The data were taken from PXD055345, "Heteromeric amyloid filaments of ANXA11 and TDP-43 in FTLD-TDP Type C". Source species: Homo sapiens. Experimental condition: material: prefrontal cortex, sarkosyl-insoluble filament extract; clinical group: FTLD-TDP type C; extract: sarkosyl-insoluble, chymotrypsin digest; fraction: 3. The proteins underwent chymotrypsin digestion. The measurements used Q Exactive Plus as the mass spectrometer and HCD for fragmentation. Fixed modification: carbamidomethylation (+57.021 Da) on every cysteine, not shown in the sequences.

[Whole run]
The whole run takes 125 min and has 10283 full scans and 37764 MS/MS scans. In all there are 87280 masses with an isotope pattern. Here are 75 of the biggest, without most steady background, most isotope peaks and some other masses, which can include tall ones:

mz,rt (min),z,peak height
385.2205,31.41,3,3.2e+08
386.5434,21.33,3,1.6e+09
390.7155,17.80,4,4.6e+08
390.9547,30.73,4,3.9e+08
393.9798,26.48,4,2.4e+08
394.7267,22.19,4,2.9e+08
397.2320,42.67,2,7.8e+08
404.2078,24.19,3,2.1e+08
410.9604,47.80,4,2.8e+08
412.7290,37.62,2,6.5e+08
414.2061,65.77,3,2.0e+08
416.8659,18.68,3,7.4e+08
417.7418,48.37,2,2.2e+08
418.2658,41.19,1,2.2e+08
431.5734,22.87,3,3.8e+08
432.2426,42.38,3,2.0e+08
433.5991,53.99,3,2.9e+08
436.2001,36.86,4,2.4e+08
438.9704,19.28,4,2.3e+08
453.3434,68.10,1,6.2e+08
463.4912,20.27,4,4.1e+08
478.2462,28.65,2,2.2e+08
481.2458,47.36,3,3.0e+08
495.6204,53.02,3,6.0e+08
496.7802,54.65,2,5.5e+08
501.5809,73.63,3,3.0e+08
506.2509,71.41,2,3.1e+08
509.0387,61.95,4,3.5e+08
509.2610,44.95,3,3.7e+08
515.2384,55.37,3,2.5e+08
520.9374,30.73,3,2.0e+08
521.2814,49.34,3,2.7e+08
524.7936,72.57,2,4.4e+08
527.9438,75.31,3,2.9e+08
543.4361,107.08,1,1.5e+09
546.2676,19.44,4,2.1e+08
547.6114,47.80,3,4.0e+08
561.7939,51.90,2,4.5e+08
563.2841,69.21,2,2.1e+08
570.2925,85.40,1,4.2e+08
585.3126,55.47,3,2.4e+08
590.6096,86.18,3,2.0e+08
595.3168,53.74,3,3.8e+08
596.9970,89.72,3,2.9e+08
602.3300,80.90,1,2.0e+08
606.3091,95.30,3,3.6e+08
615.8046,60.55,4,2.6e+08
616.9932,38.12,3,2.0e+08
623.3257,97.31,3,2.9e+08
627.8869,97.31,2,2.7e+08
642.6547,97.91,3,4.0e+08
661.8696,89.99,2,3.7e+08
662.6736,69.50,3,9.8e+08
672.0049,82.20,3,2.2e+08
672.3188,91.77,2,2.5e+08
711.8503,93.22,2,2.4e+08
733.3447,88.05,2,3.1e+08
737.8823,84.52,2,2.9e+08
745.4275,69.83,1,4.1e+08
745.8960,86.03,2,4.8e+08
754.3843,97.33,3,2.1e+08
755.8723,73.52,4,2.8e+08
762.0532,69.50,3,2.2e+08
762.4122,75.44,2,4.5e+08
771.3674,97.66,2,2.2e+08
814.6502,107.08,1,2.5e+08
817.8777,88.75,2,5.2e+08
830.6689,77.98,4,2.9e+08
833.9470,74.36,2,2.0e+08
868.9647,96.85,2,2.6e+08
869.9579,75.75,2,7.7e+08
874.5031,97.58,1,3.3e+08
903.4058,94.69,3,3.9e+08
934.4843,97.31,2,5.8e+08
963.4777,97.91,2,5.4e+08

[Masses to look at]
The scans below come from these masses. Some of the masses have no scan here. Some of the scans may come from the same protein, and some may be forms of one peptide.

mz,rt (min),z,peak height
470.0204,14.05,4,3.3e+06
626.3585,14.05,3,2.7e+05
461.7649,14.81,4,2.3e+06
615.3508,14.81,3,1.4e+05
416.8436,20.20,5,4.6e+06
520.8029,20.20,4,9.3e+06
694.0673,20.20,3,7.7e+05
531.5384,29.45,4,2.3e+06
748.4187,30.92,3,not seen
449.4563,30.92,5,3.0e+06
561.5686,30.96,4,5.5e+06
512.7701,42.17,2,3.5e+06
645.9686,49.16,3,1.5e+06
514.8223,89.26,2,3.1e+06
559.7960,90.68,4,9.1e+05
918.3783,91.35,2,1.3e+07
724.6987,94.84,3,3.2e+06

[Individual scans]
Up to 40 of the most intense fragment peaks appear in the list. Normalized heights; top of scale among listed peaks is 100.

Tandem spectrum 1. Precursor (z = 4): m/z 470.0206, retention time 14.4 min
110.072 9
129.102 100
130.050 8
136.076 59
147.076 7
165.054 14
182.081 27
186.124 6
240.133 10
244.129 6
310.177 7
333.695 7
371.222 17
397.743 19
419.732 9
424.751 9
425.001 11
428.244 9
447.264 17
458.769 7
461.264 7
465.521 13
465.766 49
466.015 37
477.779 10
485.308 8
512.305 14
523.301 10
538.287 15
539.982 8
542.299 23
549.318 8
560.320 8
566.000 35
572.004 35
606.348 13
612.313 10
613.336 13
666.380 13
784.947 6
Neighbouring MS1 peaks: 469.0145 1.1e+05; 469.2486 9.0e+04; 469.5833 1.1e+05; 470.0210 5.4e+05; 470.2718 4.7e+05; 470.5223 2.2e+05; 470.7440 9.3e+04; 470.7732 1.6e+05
Proposed sequence: RKQAEKNVEKKIDKY [98%]
Assignments: [(136.076, "imm(Y)"), (465.766, "precursor-NH3++++"), (466.015, "precursor-NH3++++ isotope"), (566.000, "b14+++"), (182.081, "y1"), (542.299, "b9++"), (397.743, "y6++"), (371.222, "b6++"), (447.264, "b11+++"), (538.287, "y4"), (465.521, "precursor-H2O++++"), (613.336, "b5"), (606.348, "b10++"), (666.380, "y5"), (523.301, "b13+++"), (477.779, "b8++"), (428.244, "b7++"), (419.732, "b7-NH3++"), (485.308, "internal VEKK"), (310.177, "y2"), (147.076, "y2-NH3++"), (333.695, "y5++"), (244.129, "internal DK")]

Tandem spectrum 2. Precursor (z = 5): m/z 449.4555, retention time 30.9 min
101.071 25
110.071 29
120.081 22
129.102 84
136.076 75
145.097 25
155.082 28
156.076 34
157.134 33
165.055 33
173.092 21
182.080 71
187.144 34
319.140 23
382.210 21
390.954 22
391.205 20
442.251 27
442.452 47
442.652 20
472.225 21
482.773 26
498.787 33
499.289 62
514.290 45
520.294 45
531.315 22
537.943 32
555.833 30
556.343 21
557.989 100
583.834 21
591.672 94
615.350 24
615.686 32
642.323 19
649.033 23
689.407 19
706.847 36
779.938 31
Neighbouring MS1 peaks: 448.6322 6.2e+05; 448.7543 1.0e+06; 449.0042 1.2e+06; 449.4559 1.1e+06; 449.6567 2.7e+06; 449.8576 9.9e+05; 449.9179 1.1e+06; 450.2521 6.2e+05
Proposed sequence: QAVTATLEEKRKEKAKIHY [90%]
Assignments: [(557.989, "y13+++"), (591.672, "y14+++"), (136.076, "imm(Y)"), (182.080, "y1"), (520.294, "y12+++"), (615.686, "y15+++ isotope"), (779.938, "y12++"), (110.071, "imm(H)"), (101.071, "a1"), (615.350, "y15+++"), (649.033, "y16+++"), (319.140, "y2"), (382.210, "b4-H2O")]

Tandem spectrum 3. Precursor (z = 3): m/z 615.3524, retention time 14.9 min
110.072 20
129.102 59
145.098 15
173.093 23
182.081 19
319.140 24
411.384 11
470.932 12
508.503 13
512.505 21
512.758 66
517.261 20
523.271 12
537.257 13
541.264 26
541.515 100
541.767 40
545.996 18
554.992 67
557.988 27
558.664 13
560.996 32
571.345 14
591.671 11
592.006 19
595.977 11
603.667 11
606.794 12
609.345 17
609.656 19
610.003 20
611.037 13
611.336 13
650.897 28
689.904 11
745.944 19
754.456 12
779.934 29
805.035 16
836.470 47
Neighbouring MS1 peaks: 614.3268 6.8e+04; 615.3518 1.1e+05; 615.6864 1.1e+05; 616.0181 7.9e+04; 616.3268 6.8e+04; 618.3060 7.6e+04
Against scan 2, this peptide measures about 399.21 Da lighter. Shared peaks include that scan's y1, y2, y12++, y13+++ and y14+++.
Proposed sequence: ATLEEKRKEKAKIHY [90%]
Assignments: [(836.470, "y13++"), (779.934, "y12++"), (650.897, "y10++"), (557.988, "y13+++"), (319.140, "y2"), (173.093, "b2"), (110.072, "imm(H)"), (182.081, "y1"), (592.006, "y14+++ isotope"), (609.345, "precursor-H2O+++"), (145.098, "a2"), (754.456, "b13-H2O++"), (591.671, "y14+++")]

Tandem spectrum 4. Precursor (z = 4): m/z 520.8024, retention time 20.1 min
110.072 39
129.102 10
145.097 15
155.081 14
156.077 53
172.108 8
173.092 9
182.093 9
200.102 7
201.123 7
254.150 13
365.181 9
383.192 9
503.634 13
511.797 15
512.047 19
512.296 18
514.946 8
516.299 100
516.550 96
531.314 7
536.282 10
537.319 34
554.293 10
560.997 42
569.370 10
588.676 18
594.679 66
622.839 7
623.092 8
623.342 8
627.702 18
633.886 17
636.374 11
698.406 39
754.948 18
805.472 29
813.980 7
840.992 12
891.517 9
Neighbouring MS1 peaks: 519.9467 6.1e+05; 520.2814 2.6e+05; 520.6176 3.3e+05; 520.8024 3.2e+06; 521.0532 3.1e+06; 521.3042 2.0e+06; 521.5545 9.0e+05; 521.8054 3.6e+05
Relative to scan 2, this peptide measures about 163.06 Da lighter. Moved by the same mass, divided by the ion's charge: scan 2's y2 to 156.077 (y1 here), y12++ to 698.406 (y11++ here), y13+++ to 503.634 (y12+++ here), y14+++ to 537.319 (y13+++ here), y15+++ to 560.997 (y14+++ here).
Proposed sequence: QAVTATLEEKRKEKAKIH [99%]
Assignments: [(516.299, "precursor-H2O++++"), (516.550, "precursor-NH3++++"), (594.679, "y15+++"), (156.077, "y1"), (560.997, "y14+++"), (698.406, "y11++"), (110.072, "imm(H)"), (537.319, "y13+++"), (805.472, "y13++"), (754.948, "y12++"), (627.702, "y16+++"), (633.886, "y10++"), (145.097, "internal TA-CO"), (155.081, "internal TA-H2O"), (503.634, "y12+++"), (840.992, "y14++"), (569.370, "y9++"), (536.282, "b10++"), (554.293, "b6-H2O"), (173.092, "internal TA"), (891.517, "y15++"), (182.093, "b2-H2O"), (383.192, "b4-NH3"), (172.108, "a2"), (201.123, "internal VT"), (200.102, "b2")]

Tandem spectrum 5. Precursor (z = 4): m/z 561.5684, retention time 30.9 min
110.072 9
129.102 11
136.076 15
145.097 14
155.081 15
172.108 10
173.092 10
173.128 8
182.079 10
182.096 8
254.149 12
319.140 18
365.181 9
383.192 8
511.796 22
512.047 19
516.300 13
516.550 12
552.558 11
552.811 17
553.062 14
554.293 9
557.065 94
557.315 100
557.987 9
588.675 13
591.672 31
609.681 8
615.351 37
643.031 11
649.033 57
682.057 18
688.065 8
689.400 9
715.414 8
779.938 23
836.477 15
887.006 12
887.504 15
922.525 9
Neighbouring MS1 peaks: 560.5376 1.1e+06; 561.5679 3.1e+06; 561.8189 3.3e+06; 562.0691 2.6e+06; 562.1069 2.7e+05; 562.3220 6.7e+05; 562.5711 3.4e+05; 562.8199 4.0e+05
The same neutral mass as scan 2, at another charge and at about the same time. Recurring here: scan 2's y1, y2, y12++, y13+++, y14+++, y15+++ and y16+++.
Proposed sequence: QAVTATLEEKRKEKAKIHY [99%]
Assignments: [(557.315, "precursor-NH3++++"), (557.065, "precursor-H2O++++"), (649.033, "y16+++"), (615.351, "y15+++"), (591.672, "y14+++"), (779.938, "y12++"), (511.796, "y17++++"), (512.047, "y17++++ isotope"), (682.057, "y17+++"), (319.140, "y2"), (836.477, "y13++"), (136.076, "imm(Y)"), (887.504, "y14++ isotope"), (155.081, "internal TA-H2O"), (145.097, "internal TA-CO"), (887.006, "y14++"), (182.079, "y1"), (173.092, "internal TA"), (172.108, "a2"), (557.987, "y13+++"), (922.525, "y15++"), (110.072, "imm(H)"), (554.293, "b6-H2O"), (383.192, "b4-NH3"), (715.414, "y11++"), (182.096, "b2-H2O"), (688.065, "b18+++")]

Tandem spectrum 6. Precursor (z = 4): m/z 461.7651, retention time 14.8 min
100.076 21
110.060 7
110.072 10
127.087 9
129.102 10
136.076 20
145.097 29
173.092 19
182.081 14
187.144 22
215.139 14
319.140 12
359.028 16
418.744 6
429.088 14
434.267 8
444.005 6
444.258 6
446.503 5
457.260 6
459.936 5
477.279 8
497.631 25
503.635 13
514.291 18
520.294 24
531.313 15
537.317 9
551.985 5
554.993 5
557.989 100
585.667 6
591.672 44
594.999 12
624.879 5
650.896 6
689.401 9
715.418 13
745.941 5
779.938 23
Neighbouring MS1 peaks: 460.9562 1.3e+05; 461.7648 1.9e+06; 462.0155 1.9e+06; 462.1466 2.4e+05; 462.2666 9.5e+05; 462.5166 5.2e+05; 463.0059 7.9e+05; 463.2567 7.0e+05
The same neutral mass as scan 3, in a different charge state and at about the same time. Shared peaks include that scan's b2, y1, y2, y10++, y12++, y13+++ and y14+++.
Proposed sequence: ATLEEKRKEKAKIHY [99%]
Assignments: [(557.989, "y13+++"), (591.672, "y14+++"), (145.097, "a2"), (520.294, "y12+++"), (779.938, "y12++"), (187.144, "internal TL-CO"), (136.076, "imm(Y)"), (173.092, "b2"), (182.081, "y1"), (215.139, "internal TL"), (715.418, "y11++"), (319.140, "y2"), (110.072, "imm(H)"), (477.279, "y11+++"), (434.267, "y10+++"), (650.896, "y10++"), (444.005, "y14++++"), (457.260, "precursor-H2O++++"), (444.258, "y14++++ isotope"), (418.744, "y13++++"), (554.993, "b14+++")]

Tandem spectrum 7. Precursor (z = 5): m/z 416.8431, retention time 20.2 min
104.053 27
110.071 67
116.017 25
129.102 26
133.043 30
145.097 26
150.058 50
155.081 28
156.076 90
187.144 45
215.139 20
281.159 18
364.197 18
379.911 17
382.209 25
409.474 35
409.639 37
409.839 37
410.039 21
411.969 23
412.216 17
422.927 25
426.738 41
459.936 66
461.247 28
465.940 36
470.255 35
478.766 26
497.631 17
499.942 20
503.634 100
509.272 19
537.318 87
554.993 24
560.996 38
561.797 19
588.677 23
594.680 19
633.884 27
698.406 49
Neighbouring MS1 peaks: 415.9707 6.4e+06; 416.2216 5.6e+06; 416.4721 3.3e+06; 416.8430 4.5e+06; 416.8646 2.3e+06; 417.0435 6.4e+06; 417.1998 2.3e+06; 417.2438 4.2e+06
The same neutral mass as scan 4, in a different charge state and at about the same time. Recurring here: scan 4's y1, y10++, y11++, y12+++, y13+++, y14+++ and y15+++.
Proposed sequence: QAVTATLEEKRKEKAKIH [90%]
Assignments: [(503.634, "y12+++"), (156.076, "y1"), (537.318, "y13+++"), (110.071, "imm(H)"), (698.406, "y11++"), (187.144, "internal TL-CO"), (560.996, "y14+++"), (465.940, "y11+++"), (633.884, "y10++"), (382.209, "b4-H2O"), (422.927, "y10+++"), (215.139, "internal TL"), (594.680, "y15+++"), (281.159, "b3-H2O"), (379.911, "y9+++")]

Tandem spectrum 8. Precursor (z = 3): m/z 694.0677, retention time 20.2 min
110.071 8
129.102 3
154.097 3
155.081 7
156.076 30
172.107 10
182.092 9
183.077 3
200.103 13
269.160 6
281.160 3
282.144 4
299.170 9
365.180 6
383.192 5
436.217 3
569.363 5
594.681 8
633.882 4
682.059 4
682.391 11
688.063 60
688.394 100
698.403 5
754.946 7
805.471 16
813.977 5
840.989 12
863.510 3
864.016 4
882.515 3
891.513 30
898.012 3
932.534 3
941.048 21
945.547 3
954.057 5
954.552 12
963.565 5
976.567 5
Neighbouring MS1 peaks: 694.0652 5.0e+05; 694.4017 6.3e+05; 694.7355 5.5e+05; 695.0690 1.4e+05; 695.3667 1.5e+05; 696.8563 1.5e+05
Same neutral mass as scan 4, in a different charge state and at about the same time. The peaks in common include scan 4's y9++, y10++, y11++, y12++, y13++, y14++, y15++ and y15+++.
Proposed sequence: QAVTATLEEKRKEKAKIH [99%]
Assignments: [(688.394, "precursor-NH3+++"), (688.063, "precursor-H2O+++"), (156.076, "y1"), (891.513, "y15++"), (941.048, "y16++"), (805.471, "y13++"), (200.103, "b2"), (840.989, "y14++"), (954.552, "b17-NH3++"), (172.107, "a2"), (299.170, "b3"), (182.092, "b2-H2O"), (110.071, "imm(H)"), (594.681, "y15+++"), (754.946, "y12++"), (269.160, "y2"), (569.363, "y9++"), (383.192, "b4-NH3"), (698.403, "y11++"), (954.057, "b17-H2O++"), (976.567, "y17++"), (282.144, "b3-NH3"), (633.882, "y10++"), (898.012, "b16-NH3++"), (281.160, "b3-H2O"), (882.515, "y15-H2O++"), (183.077, "b2-NH3"), (932.534, "y16-NH3++")]

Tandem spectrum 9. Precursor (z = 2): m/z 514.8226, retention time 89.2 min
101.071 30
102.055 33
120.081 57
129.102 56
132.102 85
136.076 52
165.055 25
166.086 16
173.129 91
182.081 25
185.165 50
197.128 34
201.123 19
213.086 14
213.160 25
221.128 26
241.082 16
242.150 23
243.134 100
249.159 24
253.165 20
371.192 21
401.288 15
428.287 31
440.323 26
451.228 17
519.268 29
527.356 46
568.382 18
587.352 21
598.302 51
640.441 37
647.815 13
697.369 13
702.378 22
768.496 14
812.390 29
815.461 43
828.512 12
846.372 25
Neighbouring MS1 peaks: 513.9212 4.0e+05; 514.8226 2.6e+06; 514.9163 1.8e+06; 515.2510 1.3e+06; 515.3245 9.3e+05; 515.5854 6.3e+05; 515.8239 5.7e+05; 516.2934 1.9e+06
Proposed sequence: SIKVVLQEL [99%]
Assignments: [(243.134, "y2-H2O"), (173.129, "a2"), (132.102, "y1"), (527.356, "b5"), (640.441, "b6"), (102.055, "imm(E)"), (428.287, "b4"), (101.071, "imm(Q)"), (440.323, "internal IKVV"), (371.192, "y3-H2O"), (201.123, "b2"), (768.496, "b7"), (828.512, "y7")]

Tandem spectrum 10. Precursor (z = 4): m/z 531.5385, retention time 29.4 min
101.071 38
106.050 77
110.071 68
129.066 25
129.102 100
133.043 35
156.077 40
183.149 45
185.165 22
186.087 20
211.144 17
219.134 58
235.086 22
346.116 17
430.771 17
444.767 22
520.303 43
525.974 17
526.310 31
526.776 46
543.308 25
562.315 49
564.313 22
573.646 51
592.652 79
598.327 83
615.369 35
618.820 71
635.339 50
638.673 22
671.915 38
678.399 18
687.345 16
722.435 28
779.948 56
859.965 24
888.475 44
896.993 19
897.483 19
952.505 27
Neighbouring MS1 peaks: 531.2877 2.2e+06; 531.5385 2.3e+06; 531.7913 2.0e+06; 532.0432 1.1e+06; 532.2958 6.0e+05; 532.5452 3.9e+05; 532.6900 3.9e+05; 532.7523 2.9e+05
Proposed sequence: GSKSGRTSKKIVITDCGQLS at M+1 [90%]
Assignments: [(592.652, "b17+++"), (106.050, "y1"), (219.134, "y2"), (779.948, "b15++"), (573.646, "b16+++"), (635.339, "b18+++"), (888.475, "b17++"), (520.303, "b15+++"), (101.071, "imm(Q)"), (671.915, "b13++"), (615.369, "b12++"), (133.043, "imm(C(cam))"), (722.435, "b14++"), (952.505, "b18++"), (859.965, "b16++"), (186.087, "internal GQ"), (346.116, "internal CGQ")]

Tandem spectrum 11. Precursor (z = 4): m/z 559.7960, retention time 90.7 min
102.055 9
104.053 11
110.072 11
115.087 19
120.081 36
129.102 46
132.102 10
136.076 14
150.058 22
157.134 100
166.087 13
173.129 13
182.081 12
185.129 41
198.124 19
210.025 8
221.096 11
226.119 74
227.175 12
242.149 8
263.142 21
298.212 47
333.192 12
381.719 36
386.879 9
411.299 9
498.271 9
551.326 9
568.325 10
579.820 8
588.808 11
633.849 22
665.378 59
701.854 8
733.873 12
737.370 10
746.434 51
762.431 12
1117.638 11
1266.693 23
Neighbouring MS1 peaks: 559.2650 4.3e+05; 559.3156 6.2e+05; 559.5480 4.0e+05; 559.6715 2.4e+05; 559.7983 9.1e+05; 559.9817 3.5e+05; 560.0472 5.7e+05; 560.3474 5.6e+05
Proposed sequence: SLKIECGPKYPEAPPFVRF at M+1 [90%]
Assignments: [(665.378, "y5"), (120.081, "imm(F)"), (381.719, "y6++"), (136.076, "imm(Y)"), (166.087, "y1"), (173.129, "a2"), (762.431, "y6"), (333.192, "y5++"), (588.808, "b10++"), (568.325, "y4"), (737.370, "b13++"), (498.271, "b9-H2O++"), (102.055, "imm(E)"), (701.854, "b12++")]

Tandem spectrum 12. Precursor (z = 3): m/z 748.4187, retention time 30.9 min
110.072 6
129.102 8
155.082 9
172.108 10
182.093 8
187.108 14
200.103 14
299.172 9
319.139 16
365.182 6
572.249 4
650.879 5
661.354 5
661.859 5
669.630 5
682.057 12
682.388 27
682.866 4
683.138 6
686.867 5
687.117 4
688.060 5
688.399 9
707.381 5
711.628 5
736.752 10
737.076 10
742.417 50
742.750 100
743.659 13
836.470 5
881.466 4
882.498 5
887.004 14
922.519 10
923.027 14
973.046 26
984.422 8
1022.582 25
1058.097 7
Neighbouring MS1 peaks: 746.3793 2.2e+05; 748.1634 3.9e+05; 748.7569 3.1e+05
Same neutral mass as scan 5, in a different charge state and at about the same time. The peaks in common include scan 5's y2, y14++, y15++ and y17+++.
Proposed sequence: QAVTATLEEKRKEKAKIHY [90%]
Assignments: [(742.750, "precursor-NH3+++"), (742.417, "precursor-H2O+++"), (682.388, "y17+++ isotope"), (973.046, "y16++"), (1022.582, "y17++"), (319.139, "y2"), (923.027, "y15++ isotope"), (887.004, "y14++"), (200.103, "b2"), (682.057, "y17+++"), (922.519, "y15++"), (172.108, "a2"), (299.172, "b3"), (182.093, "b2-H2O"), (1058.097, "y18++"), (110.072, "imm(H)")]

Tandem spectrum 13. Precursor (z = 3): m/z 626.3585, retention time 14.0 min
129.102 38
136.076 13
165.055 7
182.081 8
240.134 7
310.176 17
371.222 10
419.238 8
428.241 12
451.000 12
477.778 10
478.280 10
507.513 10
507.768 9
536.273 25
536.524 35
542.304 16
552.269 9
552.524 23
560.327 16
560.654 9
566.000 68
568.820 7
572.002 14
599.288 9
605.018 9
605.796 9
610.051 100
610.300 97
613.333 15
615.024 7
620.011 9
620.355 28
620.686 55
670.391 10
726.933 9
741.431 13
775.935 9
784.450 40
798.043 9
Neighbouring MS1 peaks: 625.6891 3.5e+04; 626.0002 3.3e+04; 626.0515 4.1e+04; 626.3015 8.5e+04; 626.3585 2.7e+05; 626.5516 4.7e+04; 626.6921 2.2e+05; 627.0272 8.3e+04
The same neutral mass as scan 1, in a different charge state and at about the same time. The peaks in common include that scan's b5, b6++, b7++, b8++, b9++, y1 and y2.
Proposed sequence: RKQAEKNVEKKIDKY [99%]
Assignments: [(620.686, "precursor-NH3+++"), (784.450, "b13++"), (620.355, "precursor-H2O+++"), (310.176, "y2"), (542.304, "b9++"), (613.333, "b5"), (136.076, "imm(Y)"), (741.431, "b6"), (428.241, "b7++"), (371.222, "b6++"), (478.280, "b8++ isotope"), (477.778, "b8++"), (670.391, "b11++"), (726.933, "b12++"), (775.935, "b13-NH3++"), (182.081, "y1"), (419.238, "b7-H2O++"), (568.820, "y9++")]

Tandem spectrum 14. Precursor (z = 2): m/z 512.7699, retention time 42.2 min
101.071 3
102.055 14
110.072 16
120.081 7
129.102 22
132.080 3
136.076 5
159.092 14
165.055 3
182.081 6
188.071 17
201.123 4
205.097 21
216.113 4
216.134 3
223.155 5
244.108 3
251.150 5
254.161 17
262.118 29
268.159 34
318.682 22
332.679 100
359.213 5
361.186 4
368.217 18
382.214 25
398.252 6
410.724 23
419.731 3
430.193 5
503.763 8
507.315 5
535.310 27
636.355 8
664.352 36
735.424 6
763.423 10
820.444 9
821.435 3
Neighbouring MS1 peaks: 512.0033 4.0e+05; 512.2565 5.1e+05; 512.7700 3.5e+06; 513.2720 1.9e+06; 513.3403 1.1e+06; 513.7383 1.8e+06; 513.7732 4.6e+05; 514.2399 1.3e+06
Proposed sequence: GRLAHEVGW [99%]
Assignments: [(332.679, "b6++"), (664.352, "b6"), (268.159, "b5++"), (262.118, "y2"), (535.310, "b5"), (382.214, "b7++"), (410.724, "b8++"), (205.097, "y1"), (110.072, "imm(H)"), (159.092, "imm(W)"), (102.055, "imm(E)"), (763.423, "b7"), (820.444, "b8"), (503.763, "precursor-H2O++"), (636.355, "a6"), (735.424, "a7"), (398.252, "b4"), (507.315, "a5"), (361.186, "y3"), (244.108, "y2-H2O")]

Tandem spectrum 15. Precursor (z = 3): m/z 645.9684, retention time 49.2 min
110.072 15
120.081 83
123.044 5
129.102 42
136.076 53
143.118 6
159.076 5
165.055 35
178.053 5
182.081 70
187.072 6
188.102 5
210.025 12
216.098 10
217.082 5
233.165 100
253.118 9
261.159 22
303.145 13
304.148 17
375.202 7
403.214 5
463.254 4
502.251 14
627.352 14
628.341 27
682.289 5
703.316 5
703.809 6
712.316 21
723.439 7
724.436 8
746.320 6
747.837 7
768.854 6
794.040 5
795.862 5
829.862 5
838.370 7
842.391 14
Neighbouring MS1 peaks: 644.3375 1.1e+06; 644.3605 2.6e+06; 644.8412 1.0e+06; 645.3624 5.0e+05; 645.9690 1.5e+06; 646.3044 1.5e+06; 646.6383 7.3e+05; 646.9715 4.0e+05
Proposed sequence: FINTSKGQKCEFQDAY [90%]
Assignments: [(233.165, "a2"), (120.081, "imm(F)"), (182.081, "y1"), (136.076, "imm(Y)"), (261.159, "b2"), (842.391, "b14++"), (216.098, "internal NT"), (253.118, "y2"), (838.370, "y14++"), (375.202, "b3"), (187.072, "internal DA"), (188.102, "internal NT-CO"), (829.862, "y14-NH3++"), (159.076, "internal DA-CO")]

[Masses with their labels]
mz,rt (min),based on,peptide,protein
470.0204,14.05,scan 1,RKQAEKNVEKKIDKY,RPL13A
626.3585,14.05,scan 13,RKQAEKNVEKKIDKY,RPL13A
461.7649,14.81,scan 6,ATLEEKRKEKAKIHY,RPL13A (or a close relative)
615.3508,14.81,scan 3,ATLEEKRKEKAKIHY,RPL13A (or a close relative)
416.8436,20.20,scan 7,QAVTATLEEKRKEKAKIH,RPL13A (or a close relative)
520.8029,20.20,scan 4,QAVTATLEEKRKEKAKIH,RPL13A (or a close relative)
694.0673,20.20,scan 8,QAVTATLEEKRKEKAKIH,RPL13A (or a close relative)
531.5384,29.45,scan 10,GSKSGRTSKKIVITDCGQLS at M+1,PPIF
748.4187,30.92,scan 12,QAVTATLEEKRKEKAKIHY,RPL13A (or a close relative)
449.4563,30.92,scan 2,QAVTATLEEKRKEKAKIHY,RPL13A (or a close relative)
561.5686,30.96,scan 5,QAVTATLEEKRKEKAKIHY,RPL13A (or a close relative)
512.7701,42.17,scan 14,GRLAHEVGW,RPL13A
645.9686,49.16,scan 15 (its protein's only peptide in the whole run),FINTSKGQKCEFQDAY,HSPD1 (rests on one peptide)
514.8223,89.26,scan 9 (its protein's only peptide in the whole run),SIKVVLQEL,UBE2V1 (or a close relative) (rests on one peptide)
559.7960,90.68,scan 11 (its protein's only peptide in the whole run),SLKIECGPKYPEAPPFVRF at M+1,UBE2V1 (rests on one peptide)
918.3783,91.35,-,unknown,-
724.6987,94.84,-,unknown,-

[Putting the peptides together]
- Scans 1, 2, 3, 4, 5, 6, 7, 8, 12, 13 and 14: 5 peptides of Large ribosomal subunit protein uL13 (RPL13A, P40429). These scans cover residues 139-147, 150-168 and 178-192 of its 203 residues. 3 of the peptides could also come from a close relative.
- Scans 9 and 11: 2 peptides of Ubiquitin-conjugating enzyme E2 variant 1 (UBE2V1, Q13404). These scans cover residues 66-84 and 116-124 of its 147 residues. 1 of the peptides could also come from a close relative.